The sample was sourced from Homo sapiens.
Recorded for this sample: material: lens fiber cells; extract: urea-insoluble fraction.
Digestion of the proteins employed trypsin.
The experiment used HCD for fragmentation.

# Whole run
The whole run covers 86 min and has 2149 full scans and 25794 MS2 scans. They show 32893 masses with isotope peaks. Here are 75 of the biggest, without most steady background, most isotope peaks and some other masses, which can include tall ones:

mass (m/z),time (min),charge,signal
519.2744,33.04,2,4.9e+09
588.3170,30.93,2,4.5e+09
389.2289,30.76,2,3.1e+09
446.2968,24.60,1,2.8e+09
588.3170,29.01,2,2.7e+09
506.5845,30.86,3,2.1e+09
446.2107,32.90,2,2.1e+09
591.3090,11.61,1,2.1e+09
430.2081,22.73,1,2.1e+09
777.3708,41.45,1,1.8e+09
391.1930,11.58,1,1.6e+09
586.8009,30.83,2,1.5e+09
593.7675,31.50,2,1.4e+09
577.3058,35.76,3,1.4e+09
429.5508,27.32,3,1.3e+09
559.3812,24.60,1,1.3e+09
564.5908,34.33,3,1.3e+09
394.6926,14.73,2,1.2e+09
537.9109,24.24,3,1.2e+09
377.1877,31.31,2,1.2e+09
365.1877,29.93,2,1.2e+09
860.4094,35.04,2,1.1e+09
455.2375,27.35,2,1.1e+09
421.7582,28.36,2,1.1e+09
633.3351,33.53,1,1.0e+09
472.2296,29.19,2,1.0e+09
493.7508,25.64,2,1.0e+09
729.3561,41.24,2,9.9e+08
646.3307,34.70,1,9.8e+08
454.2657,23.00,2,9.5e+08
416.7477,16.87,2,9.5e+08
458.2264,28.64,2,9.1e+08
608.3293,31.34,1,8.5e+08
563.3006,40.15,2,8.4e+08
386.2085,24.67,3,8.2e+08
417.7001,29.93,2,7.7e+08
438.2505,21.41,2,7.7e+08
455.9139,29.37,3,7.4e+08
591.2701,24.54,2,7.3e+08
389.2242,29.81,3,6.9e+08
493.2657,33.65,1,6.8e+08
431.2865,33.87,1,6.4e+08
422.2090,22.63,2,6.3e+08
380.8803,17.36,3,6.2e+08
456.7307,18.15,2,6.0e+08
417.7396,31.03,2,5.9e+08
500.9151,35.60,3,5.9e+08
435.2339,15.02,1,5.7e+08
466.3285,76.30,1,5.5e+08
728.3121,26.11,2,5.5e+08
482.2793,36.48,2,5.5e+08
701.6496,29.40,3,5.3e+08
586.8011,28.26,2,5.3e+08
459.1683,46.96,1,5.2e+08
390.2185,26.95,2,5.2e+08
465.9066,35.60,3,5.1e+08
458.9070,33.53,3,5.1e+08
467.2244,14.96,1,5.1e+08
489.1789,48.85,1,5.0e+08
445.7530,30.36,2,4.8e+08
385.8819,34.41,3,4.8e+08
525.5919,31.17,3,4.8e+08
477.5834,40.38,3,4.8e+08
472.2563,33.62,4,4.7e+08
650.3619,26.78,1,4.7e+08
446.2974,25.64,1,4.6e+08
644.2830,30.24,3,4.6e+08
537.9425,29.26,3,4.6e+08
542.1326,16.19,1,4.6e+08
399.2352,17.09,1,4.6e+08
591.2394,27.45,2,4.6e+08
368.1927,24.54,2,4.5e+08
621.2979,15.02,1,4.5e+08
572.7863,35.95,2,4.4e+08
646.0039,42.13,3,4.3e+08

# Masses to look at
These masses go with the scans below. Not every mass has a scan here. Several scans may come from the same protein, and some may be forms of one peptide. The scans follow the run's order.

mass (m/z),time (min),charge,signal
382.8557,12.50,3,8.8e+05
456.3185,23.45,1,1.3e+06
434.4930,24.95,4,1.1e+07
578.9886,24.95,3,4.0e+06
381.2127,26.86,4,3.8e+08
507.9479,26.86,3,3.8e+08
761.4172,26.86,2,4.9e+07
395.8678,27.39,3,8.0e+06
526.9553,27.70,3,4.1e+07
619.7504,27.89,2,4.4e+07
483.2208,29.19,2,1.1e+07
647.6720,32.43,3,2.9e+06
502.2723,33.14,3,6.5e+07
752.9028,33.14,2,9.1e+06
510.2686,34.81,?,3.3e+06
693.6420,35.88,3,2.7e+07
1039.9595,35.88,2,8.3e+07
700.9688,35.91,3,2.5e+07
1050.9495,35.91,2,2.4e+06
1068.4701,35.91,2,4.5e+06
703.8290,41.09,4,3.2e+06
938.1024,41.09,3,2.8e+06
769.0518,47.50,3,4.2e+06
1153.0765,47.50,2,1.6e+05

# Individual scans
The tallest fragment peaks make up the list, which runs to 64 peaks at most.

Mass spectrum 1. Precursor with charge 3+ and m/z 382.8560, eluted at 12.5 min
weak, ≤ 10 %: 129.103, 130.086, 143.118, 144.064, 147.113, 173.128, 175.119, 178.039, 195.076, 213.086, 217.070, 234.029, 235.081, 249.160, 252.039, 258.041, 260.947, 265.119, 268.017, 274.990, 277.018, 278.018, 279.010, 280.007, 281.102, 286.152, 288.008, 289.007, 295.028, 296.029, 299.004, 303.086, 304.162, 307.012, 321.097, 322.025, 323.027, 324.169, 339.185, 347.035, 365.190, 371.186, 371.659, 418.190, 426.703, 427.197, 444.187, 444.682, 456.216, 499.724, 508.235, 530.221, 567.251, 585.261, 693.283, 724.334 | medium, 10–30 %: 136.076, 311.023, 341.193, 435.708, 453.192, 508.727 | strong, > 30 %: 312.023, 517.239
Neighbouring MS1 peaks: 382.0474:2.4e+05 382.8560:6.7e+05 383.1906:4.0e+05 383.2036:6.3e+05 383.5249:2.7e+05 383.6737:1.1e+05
Marked peaks:
y1-H2O: 129.10
y1-NH3: 130.09
immonium Y: 136.08
y1: 147.11
a2: 249.16
ER internal: 286.15
y2-NH3: 324.17
y2: 341.19
y5++: 371.19
y6-H2O++: 426.70
y6-NH3++: 427.20
y6++: 435.71
y3: 456.22
y7-H2O++: 508.24
y7-NH3++: 508.73
y7++: 517.24
ERED internal: 530.22
y4-H2O: 567.25
y4: 585.26
y5-NH3: 724.33
Leading candidate: LYEREDH(cam)K
Match probability: 0.75
Next best: something unlisted, 0.25

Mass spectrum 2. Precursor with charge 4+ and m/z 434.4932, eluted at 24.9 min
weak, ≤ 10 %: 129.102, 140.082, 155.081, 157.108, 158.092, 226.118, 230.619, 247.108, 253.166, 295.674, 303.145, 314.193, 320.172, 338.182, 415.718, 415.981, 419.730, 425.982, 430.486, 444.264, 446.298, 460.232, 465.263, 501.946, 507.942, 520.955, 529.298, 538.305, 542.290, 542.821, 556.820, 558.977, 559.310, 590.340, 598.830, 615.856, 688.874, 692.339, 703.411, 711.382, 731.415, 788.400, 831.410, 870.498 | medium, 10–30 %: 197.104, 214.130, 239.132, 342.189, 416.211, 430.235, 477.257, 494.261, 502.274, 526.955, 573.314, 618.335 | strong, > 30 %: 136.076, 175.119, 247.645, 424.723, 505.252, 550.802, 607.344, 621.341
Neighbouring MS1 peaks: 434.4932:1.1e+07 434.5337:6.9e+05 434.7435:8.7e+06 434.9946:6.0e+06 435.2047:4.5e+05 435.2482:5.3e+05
Marked peaks:
immonium Y: 136.08
y1-H2O: 157.11
y1-NH3: 158.09
y1: 175.12
b2-NH3: 197.10
b2: 214.13
PQ internal: 226.12
y3-NH3++: 239.13
y3++: 247.65
a3: 314.19
YR internal: 320.17
b3: 342.19
y6-H2O++: 415.72
y6-NH3++: 416.21
y6++: 424.72
p-NH3++++: 430.24
p-NH3++++ isotope: 430.49
b7++: 444.26
y10+++: 465.26
y3-NH3: 477.26
y7-NH3++: 494.26
b4: 505.25
y11+++: 507.94
b12+++: 520.96
y8-NH3++: 550.80
b9++: 556.82
y8++: 559.31
a5: 590.34
y9-NH3++: 607.34
y9++: 615.86
b5: 618.34
b10++: 621.34
y10-NH3++: 688.87
b6: 731.42
y6-NH3: 831.41
b7-NH3: 870.50
Leading candidate: GRQYLLRPQEYRR
Match probability: 0.99

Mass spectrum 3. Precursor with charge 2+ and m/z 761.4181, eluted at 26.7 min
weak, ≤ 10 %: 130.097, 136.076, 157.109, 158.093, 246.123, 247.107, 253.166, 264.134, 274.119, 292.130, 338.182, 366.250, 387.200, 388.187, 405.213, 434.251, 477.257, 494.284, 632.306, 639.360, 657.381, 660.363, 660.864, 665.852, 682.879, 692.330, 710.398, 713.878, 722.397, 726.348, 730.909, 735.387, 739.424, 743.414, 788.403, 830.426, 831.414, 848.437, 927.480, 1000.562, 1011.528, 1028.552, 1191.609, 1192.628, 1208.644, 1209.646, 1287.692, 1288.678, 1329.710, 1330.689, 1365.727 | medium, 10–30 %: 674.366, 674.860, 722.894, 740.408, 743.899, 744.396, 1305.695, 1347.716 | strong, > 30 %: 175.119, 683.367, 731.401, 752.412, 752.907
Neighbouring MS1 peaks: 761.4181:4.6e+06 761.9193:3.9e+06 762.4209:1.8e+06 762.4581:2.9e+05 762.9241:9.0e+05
Against scan 2, this peptide measures about 213.12 Da lighter. Shared peaks include that scan's y1. Moved by the same mass: scan 2's b4 to 292.13 (b2 here), b5 to 405.21 (b3 here).
Marked peaks:
immonium Y: 136.08
y1-H2O: 157.11
y1-NH3: 158.09
y1: 175.12
a2: 264.13
b2-H2O: 274.12
b2: 292.13
b3-H2O: 387.20
b3-NH3: 388.19
b3: 405.21
y3-NH3: 477.26
y3: 494.28
b10-NH3++: 665.85
b10++: 674.37
p-H2O++: 752.41
p-NH3++: 752.91
y6-H2O: 830.43
y6-NH3: 831.41
y6: 848.44
a8: 1000.56
b8-NH3: 1011.53
b8: 1028.55
b9: 1191.61
b10-H2O: 1329.71
b10-NH3: 1330.69
b10: 1347.72
Leading candidate: QYLLRPQEYRR
Match probability: 0.99

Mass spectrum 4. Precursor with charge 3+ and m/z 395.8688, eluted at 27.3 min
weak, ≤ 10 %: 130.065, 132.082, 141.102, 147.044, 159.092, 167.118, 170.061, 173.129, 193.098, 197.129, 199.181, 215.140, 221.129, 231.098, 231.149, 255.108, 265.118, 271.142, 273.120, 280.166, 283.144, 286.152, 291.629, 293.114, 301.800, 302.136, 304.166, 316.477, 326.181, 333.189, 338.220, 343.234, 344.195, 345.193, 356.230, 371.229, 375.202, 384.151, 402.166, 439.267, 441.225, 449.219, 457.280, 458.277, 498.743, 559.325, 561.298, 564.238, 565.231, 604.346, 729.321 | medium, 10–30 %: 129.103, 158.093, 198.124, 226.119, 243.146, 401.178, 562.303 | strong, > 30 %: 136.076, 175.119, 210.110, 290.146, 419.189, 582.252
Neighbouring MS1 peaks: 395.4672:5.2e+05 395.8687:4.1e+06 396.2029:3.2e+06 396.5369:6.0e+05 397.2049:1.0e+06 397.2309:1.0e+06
Marked peaks:
immonium Y: 136.08
y1-NH3: 158.09
y1: 175.12
IT-H2O internal: 197.13
IT internal: 215.14
b2-NH3: 226.12
b2: 243.15
YE-CO internal: 265.12
y2-NH3: 273.12
y2: 290.15
y4++: 291.63
YE internal: 293.11
b3-H2O: 338.22
KIT internal: 343.23
b3: 356.23
b6-H2O++: 375.20
y3-H2O: 401.18
y3-NH3: 402.17
y3: 419.19
b4-H2O: 439.27
b4: 457.28
y4-H2O: 564.24
y4-NH3: 565.23
y4: 582.25
b5: 604.35
y5: 729.32
Leading candidate: (cam)-GKITFYEDR
Match probability: 0.60
Next best: GK(cam)ITFYEDR, 0.10; something unlisted, 0.30
Same sequence; the site is what is uncertain.

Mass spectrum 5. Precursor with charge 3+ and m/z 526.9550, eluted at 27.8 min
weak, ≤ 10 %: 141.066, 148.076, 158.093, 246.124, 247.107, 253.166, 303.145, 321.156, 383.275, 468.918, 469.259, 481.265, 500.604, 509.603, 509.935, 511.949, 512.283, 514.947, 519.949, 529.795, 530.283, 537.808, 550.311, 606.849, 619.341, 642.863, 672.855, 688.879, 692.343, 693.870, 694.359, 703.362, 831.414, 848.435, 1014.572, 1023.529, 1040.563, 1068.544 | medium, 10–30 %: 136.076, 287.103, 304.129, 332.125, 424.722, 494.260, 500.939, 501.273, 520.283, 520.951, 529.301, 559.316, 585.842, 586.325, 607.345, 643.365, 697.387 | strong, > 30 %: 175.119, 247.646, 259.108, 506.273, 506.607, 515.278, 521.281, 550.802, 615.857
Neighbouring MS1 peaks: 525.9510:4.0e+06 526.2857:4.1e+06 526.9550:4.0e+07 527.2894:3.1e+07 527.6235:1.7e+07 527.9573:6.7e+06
Compared with scan 2, the neutral mass is about 156.10 Da lighter. The peaks in common include scan 2's y1, y3++, y6++, y8++ and y9++.
Marked peaks:
immonium Y: 136.08
a1: 158.09
y1: 175.12
y3++: 247.65
a2: 321.16
b2-NH3: 332.13
LLR internal: 383.28
y6++: 424.72
y7-NH3++: 494.26
p-H2O+++: 520.95
p-NH3+++: 521.28
y8-H2O++: 550.31
y8-NH3++: 550.80
y8++: 559.32
y9-H2O++: 606.85
y9-NH3++: 607.35
y9++: 615.86
y10-NH3++: 688.88
b10-H2O++: 693.87
b10-NH3++: 694.36
y10++: 697.39
y6-NH3: 831.41
y6: 848.44
b8-NH3: 1068.54
Leading candidate: (cam)-QYLLRPQEYRR
Match probability: 0.70
Next best: something unlisted, 0.30

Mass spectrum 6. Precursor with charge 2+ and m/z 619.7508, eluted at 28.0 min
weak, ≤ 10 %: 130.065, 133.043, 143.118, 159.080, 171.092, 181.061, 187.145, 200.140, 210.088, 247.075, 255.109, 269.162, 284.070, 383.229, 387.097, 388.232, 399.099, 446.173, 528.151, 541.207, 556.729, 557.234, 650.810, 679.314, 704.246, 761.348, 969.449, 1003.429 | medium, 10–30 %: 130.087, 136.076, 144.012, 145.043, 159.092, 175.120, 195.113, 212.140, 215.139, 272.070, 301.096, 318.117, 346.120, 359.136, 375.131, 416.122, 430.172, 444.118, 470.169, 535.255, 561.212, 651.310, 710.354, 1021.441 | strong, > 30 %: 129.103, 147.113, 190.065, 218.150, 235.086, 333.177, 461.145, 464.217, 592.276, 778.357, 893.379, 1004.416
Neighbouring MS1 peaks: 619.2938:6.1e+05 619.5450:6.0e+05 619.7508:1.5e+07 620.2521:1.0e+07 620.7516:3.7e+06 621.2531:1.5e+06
Marked peaks:
y1-H2O: 129.10
y1-NH3: 130.09
immonium C(cam): 133.04
y1: 147.11
immonium W: 159.09
a1: 190.07
y2-H2O: 200.14
y2: 218.15
MD internal: 247.08
y3: 333.18
b2: 346.12
DWG internal: 359.14
GAMD internal: 375.13
QDW internal: 430.17
b3-NH3: 444.12
b3: 461.15
y4: 464.22
y5: 535.26
y6: 592.28
b5: 704.25
y7: 778.36
y8: 893.38
y9-H2O: 1003.43
y9-NH3: 1004.42
y9: 1021.44
Leading candidate: (cam)-C(cam)QDWGAMDAK
Match probability: 0.90

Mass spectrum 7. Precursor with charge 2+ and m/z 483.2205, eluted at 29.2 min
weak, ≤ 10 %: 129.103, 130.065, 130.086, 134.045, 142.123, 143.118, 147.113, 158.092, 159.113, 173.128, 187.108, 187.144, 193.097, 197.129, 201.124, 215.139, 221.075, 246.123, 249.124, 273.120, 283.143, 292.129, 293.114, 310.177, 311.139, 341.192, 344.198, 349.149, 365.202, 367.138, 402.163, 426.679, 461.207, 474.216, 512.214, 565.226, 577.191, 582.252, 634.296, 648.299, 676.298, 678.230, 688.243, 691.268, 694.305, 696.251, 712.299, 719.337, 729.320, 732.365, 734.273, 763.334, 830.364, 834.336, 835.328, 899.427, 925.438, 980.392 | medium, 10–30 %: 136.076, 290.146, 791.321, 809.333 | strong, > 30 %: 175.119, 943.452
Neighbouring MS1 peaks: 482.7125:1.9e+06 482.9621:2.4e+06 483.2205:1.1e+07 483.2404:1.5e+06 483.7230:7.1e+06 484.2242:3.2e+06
Marked peaks:
immonium Y: 136.08
y1-NH3: 158.09
y1: 175.12
a2: 187.14
b2-H2O: 197.13
b2: 215.14
y2-NH3: 273.12
y2: 290.15
b3-H2O: 344.20
y6++: 426.68
p-H2O++: 474.22
FYE(na)D internal: 577.19
a5: 648.30
b5: 676.30
y5-NH3: 734.27
b6: 791.32
y6-H2O: 834.34
y6-NH3: 835.33
Leading candidate: ITFYEDR with a sodium ion in place of a proton (+21.982 Da); the site is not settled
Match probability: 0.90

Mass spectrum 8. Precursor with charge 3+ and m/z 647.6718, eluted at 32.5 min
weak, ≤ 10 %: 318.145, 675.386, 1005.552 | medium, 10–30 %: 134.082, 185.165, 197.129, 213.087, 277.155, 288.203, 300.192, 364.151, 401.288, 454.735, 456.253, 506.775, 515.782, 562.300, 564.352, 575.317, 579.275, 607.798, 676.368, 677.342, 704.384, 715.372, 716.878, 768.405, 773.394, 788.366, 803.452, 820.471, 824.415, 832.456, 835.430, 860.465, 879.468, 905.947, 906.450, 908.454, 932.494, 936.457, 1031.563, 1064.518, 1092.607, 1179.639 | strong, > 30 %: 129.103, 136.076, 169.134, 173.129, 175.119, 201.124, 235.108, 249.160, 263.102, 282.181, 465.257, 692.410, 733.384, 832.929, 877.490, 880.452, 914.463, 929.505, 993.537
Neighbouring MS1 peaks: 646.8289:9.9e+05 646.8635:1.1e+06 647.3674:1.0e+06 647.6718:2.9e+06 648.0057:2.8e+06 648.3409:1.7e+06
Marked peaks:
immonium Y: 136.08
y1: 175.12
a2: 249.16
b2: 277.16
y2: 288.20
y3: 401.29
b4: 562.30
y4: 564.35
y5-NH3: 675.39
y5: 692.41
y12++: 768.41
b6: 773.39
y6: 820.47
y13-NH3++: 824.42
y13++: 832.93
y7-NH3: 860.47
y7: 877.49
y14-NH3++: 905.95
y14-NH3++ isotope: 906.45
y14++: 914.46
b7: 936.46
y8: 1005.55
b8: 1064.52
Leading candidate: LYERPNYQGQQYLLR
Match probability: 0.99

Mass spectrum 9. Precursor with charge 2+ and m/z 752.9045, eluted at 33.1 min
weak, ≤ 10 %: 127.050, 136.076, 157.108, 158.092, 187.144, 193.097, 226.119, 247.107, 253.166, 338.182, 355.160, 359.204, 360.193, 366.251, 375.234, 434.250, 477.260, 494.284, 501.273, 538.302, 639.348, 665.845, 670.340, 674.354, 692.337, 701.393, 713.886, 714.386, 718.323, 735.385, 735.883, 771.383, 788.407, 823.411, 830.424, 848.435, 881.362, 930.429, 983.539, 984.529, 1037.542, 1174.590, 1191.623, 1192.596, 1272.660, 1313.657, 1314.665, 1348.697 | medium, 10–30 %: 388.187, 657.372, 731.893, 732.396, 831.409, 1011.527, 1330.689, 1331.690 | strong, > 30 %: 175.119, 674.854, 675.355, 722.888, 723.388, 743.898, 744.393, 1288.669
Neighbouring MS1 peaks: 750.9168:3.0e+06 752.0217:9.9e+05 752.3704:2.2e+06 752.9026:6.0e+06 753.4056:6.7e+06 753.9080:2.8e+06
Compared with scan 3, this peptide measures about 17.03 Da lighter. Shared peaks include scan 3's y1, y3 and y6. Shifted by that mass, divided by the ion's charge: scan 3's b3 to 388.19, b8 to 1011.53, b9 to 1174.59, b10 to 1330.69, b10++ to 665.85.
Marked peaks:
immonium Y: 136.08
y1-H2O: 157.11
y1-NH3: 158.09
y1: 175.12
PQ internal: 226.12
a2: 247.11
PQE internal: 355.16
a3: 360.19
b3: 388.19
y3-NH3: 477.26
y3: 494.28
b4: 501.27
b5: 657.37
b10++: 665.85
p-H2O++: 743.90
p-NH3++: 744.39
y6-H2O: 830.42
y6-NH3: 831.41
y6: 848.44
b8: 1011.53
b9: 1174.59
b10-NH3: 1313.66
b10-NH3 isotope: 1314.67
b10: 1330.69
b10 isotope: 1331.69
Leading candidate: (pyro)-QYLLRPQEYRR
Match probability: 0.98

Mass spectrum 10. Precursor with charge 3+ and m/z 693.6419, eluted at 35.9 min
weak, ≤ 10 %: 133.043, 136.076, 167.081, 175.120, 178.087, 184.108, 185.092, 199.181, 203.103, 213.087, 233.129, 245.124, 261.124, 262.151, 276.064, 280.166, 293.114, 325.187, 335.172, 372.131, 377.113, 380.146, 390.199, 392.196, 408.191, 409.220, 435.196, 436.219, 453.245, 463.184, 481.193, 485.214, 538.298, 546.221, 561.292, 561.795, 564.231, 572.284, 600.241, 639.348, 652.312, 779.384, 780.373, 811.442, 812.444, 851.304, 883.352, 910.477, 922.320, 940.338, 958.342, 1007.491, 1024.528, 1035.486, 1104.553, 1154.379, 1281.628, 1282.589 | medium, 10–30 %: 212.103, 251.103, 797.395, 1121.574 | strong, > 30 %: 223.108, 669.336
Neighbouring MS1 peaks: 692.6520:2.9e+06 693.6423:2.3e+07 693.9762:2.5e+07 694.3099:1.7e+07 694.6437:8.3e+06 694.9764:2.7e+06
Marked peaks:
immonium C(cam): 133.04
immonium Y: 136.08
y1: 175.12
PN-CO internal: 184.11
TT-H2O internal: 185.09
TT internal: 203.10
PN internal: 212.10
a2: 223.11
PY-CO internal: 233.13
y2-NH3: 245.12
b2: 251.10
PY internal: 261.12
y2: 262.15
DC(cam) internal: 276.06
YE internal: 293.11
PNL internal: 325.19
y5++: 335.17
C(cam)PN internal: 372.13
TDC(cam) internal: 377.11
b3: 380.15
y6-H2O++: 390.20
y3-NH3: 392.20
PYF internal: 408.19
y3: 409.22
PNLQ internal: 453.25
b4-H2O: 463.18
b4: 481.19
y9++: 561.29
y9++ isotope: 561.80
b5-H2O: 564.23
y4: 572.28
y5-NH3: 652.31
y5: 669.34
y6-H2O: 779.38
y6-NH3: 780.37
y6: 797.40
y7: 910.48
b8-H2O: 940.34
b8: 958.34
y8-NH3: 1007.49
y8: 1024.53
y9-NH3: 1104.55
y9: 1121.57
Leading candidate: SYETTTDC(cam)PNLQPYFSR
Match probability: 0.99

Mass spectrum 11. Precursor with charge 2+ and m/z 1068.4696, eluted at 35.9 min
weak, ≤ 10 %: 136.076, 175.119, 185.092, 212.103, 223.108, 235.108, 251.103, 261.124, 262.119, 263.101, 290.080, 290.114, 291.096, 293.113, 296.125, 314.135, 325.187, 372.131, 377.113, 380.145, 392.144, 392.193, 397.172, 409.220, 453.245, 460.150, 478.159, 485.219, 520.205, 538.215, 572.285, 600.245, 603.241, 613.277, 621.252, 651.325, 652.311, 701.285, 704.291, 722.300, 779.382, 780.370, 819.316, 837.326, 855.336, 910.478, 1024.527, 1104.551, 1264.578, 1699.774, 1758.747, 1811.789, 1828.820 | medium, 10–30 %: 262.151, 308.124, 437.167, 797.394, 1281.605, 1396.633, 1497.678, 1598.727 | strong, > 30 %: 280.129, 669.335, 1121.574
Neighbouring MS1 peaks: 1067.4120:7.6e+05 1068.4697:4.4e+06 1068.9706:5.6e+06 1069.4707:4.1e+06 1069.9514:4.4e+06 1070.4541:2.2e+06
Relative to scan 10, the neutral mass is about 57.02 Da heavier. The peaks in common include that scan's y2, y3, y4, y5, y6, y7, y8 and y9. Shifted by that mass: that scan's b2 to 308.12, b3 to 437.17, b4 to 538.22.
Marked peaks:
immonium Y: 136.08
y1: 175.12
PN internal: 212.10
FS internal: 235.11
PY internal: 261.12
y2: 262.15
a2: 280.13
b2-H2O: 290.11
YE internal: 293.11
b2: 308.12
PNL internal: 325.19
C(cam)PN internal: 372.13
TDC(cam) internal: 377.11
y3-NH3: 392.19
y3: 409.22
b3: 437.17
PNLQ internal: 453.25
TTDC(cam) internal: 478.16
C(cam)PNL internal: 485.22
b4-H2O: 520.21
b4: 538.22
y4: 572.29
b5-H2O: 621.25
y5-H2O: 651.33
y5-NH3: 652.31
y5: 669.34
b6-H2O: 722.30
y6-H2O: 779.38
y6-NH3: 780.37
y6: 797.39
b7-H2O: 837.33
b7: 855.34
y7: 910.48
y8: 1024.53
y9-NH3: 1104.55
y9: 1121.57
y10-NH3: 1264.58
y10: 1281.61
y11: 1396.63
y12: 1497.68
y13: 1598.73
y14: 1699.77
y15-NH3: 1811.79
y15: 1828.82
Leading candidate: (cam)-SYETTTDC(cam)PNLQPYFSR
Match probability: 0.70
Next best: something unlisted, 0.30

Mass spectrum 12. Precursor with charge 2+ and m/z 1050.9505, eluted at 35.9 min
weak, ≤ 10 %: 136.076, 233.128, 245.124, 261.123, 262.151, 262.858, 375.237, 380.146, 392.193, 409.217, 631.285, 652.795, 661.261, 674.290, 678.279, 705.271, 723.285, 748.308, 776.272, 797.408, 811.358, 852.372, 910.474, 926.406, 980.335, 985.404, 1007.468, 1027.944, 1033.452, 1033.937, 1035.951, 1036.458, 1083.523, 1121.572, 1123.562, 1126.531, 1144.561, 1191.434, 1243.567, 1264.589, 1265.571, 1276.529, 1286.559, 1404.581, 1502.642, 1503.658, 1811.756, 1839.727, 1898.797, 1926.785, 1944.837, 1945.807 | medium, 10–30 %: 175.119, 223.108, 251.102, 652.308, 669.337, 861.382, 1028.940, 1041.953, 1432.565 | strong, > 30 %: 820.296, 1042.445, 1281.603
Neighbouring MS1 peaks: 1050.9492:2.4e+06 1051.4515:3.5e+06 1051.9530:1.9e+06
Against scan 10, this peptide measures about 21.98 Da heavier. Recurring here: that scan's b2, b3, y1, y2, y3, y5, y7 and y9. Moved by the same mass: scan 10's b8 to 980.34.
Marked peaks:
immonium Y: 136.08
y1: 175.12
a2: 223.11
PY-CO internal: 233.13
y2-NH3: 245.12
b2: 251.10
PY internal: 261.12
y2: 262.15
b3: 380.15
y3-NH3: 392.19
y3: 409.22
y5-NH3: 652.31
y5: 669.34
b7: 820.30
y14-H2O++: 852.37
y14++: 861.38
y7: 910.47
b8: 980.34
p-H2O++: 1041.95
p-NH3++: 1042.45
y9: 1121.57
b10: 1191.43
y10-NH3: 1264.59
y10: 1281.60
b12: 1432.57
y12-NH3: 1502.64
a16: 1898.80
b16: 1926.79
Leading candidate: SYETTTDC(cam)PNLQPYFSR with a sodium ion in place of a proton (+21.982 Da); the site is not settled
Match probability: 0.90

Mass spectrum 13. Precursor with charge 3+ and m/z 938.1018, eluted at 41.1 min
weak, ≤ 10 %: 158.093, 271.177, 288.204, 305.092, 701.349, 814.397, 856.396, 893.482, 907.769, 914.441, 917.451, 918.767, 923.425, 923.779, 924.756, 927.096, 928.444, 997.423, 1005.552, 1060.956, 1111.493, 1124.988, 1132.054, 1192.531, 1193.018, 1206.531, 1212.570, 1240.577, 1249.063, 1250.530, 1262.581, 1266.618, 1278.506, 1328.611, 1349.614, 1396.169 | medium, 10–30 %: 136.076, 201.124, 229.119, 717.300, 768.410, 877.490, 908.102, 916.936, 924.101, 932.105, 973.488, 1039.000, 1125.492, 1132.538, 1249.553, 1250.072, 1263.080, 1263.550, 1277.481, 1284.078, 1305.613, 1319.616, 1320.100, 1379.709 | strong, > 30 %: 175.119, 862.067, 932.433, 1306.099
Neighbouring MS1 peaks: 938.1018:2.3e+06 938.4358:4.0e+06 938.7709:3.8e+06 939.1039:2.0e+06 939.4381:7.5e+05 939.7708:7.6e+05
Compared with scan 8, this peptide measures about 871.29 Da heavier. The peaks in common include scan 8's y1, y2, y7, y8 and y12++.
Marked peaks:
immonium Y: 136.08
y1-NH3: 158.09
y1: 175.12
a2: 201.12
b2: 229.12
y2-NH3: 271.18
y2: 288.20
SGC(cam) internal: 305.09
b11++: 717.30
y12++: 768.41
y20+++: 862.07
y7: 877.49
y14-NH3++: 916.94
p-H2O+++: 932.11
p-NH3+++: 932.43
y15-NH3++: 973.49
y8: 1005.55
y16-NH3++: 1039.00
b17++: 1060.96
b18++: 1124.99
b18++ isotope: 1125.49
y17-NH3++: 1132.05
b19++: 1206.53
y19-NH3++: 1240.58
y19++: 1249.06
b10: 1277.48
y20-NH3++: 1284.08
b21++: 1319.62
y11: 1379.71
Leading candidate: VESGC(cam)WMLYERPNYQGQQYLLR plus a sodium ion in place of a proton (+21.982 Da), site not determined
Match probability: 0.90

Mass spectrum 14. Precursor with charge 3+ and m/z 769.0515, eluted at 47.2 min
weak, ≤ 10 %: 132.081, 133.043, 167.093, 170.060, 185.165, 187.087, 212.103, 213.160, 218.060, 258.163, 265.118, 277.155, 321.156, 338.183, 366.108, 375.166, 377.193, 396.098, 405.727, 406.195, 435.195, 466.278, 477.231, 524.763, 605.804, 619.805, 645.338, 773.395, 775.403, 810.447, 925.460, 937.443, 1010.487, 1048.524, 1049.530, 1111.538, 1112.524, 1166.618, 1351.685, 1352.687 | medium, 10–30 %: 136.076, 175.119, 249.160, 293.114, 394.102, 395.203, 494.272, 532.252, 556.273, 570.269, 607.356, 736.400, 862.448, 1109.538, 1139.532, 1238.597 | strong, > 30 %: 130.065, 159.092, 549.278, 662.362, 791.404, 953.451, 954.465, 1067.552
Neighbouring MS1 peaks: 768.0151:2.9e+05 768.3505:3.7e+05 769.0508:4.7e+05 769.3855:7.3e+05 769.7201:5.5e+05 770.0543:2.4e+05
Marked peaks:
immonium C(cam): 133.04
immonium Y: 136.08
immonium W: 159.09
y1: 175.12
VL-CO internal: 185.17
PN internal: 212.10
VL internal: 213.16
GC(cam) internal: 218.06
LY-CO internal: 249.16
YE-CO internal: 265.12
LY internal: 277.16
YE internal: 293.11
y2-NH3: 321.16
y2: 338.18
PNY internal: 375.17
b3-H2O: 377.19
b3: 395.20
LYE internal: 406.20
y3-NH3: 435.20
a4: 466.28
b8++: 477.23
b4: 494.27
y4-NH3: 532.25
y4: 549.28
b9++: 570.27
b5: 607.36
b10++: 619.81
y5-NH3: 645.34
y5: 662.36
b6: 736.40
y6-H2O: 773.40
b7-H2O: 775.40
y6: 791.40
a8: 925.46
y7-NH3: 937.44
b8: 953.45
y7: 954.47
y8: 1067.55
a9: 1111.54
b9: 1139.53
y9: 1166.62
b10: 1238.60
b11: 1351.69
b11 isotope: 1352.69
Leading candidate: SLH(cam)VLEGC(cam)WVLYELPNYR
Match probability: 0.50
Next best: (cam)-SLHVLEGC(cam)WVLYELPNYR, 0.25; something unlisted, 0.25
Same sequence; the site is what is uncertain.

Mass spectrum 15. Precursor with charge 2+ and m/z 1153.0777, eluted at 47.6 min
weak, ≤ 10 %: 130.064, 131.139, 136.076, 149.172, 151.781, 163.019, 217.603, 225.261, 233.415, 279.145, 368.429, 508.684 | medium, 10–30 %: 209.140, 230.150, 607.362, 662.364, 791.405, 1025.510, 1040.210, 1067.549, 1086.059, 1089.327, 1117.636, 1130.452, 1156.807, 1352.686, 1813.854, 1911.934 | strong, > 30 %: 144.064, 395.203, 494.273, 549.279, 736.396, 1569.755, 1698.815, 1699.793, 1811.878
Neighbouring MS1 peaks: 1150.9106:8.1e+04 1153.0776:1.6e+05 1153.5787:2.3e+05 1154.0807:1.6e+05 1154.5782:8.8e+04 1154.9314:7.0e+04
Marked peaks:
immonium Y: 136.08
a2: 230.15
b3: 395.20
b4: 494.27
y4: 549.28
b5: 607.36
y5: 662.36
b6: 736.40
y6: 791.41
y8: 1067.55
y10: 1352.69
y12: 1569.76
y13: 1698.82
y14: 1811.88
Leading candidate: (cam)-SLHVLEGC(cam)WVLYELPNYR
Match probability: 0.70
Next best: SLH(cam)VLEGC(cam)WVLYELPNYR, 0.05; something unlisted, 0.25
Same sequence; the site is what is uncertain.

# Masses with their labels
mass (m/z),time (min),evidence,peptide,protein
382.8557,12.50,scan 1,LYEREDH(cam)K (uncertain),"CRYGC, if the peptide is right"
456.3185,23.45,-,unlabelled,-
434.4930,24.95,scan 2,GRQYLLRPQEYRR,CRYGC
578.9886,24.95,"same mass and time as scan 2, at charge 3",GRQYLLRPQEYRR,CRYGC
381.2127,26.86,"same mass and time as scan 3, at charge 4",QYLLRPQEYRR,CRYGC
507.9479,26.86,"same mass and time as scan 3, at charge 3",QYLLRPQEYRR,CRYGC
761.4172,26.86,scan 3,QYLLRPQEYRR,CRYGC
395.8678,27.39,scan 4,(cam)-GKITFYEDR (uncertain),"CRYGC (or a close relative), if the peptide is right"
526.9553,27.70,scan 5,(cam)-QYLLRPQEYRR (uncertain),"CRYGC, if the peptide is right"
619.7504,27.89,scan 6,(cam)-C(cam)QDWGAMDAK,CRYGC
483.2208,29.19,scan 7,"ITFYEDR and a sodium ion in place of a proton (+21.982 Da), position not fixed by the fragments",CRYGC (or a close relative)
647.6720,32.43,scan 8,LYERPNYQGQQYLLR,CRYGC
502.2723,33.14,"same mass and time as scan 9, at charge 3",(pyro)-QYLLRPQEYRR,CRYGC
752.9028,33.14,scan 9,(pyro)-QYLLRPQEYRR,CRYGC
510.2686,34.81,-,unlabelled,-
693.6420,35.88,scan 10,SYETTTDC(cam)PNLQPYFSR,CRYGC
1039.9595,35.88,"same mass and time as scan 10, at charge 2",SYETTTDC(cam)PNLQPYFSR,CRYGC
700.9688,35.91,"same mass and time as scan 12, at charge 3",SYETTTDC(cam)PNLQPYFSR with a sodium ion in place of a proton (+21.982 Da) (unlocalised),CRYGC
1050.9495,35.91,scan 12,SYETTTDC(cam)PNLQPYFSR with a sodium ion in place of a proton (+21.982 Da); the site is not settled,CRYGC
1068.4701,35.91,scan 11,(cam)-SYETTTDC(cam)PNLQPYFSR (uncertain),"CRYGC, if the peptide is right"
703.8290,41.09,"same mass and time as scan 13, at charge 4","VESGC(cam)WMLYERPNYQGQQYLLR, carrying a sodium ion in place of a proton (+21.982 Da) at an undetermined site",CRYGC
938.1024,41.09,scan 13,"VESGC(cam)WMLYERPNYQGQQYLLR plus a sodium ion in place of a proton (+21.982 Da), site not determined",CRYGC
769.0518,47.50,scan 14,SLH(cam)VLEGC(cam)WVLYELPNYR (only a guess),"CRYGC, if the peptide is right"
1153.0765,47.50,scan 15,(cam)-SLHVLEGC(cam)WVLYELPNYR (uncertain),"CRYGC, if the peptide is right"

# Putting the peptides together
- Scans 2, 3, 6, 7, 8, 9, 10, 12 and 13: 7 peptides of Gamma-crystallin C (CRYGC, P07315). These scans cover residues 4-10, 16-32, 38-59 and 141-163 of its 174 residues. 1 of the peptides could also come from a close relative. Scans 1, 4, 5, 11, 14 and 15 may belong here too.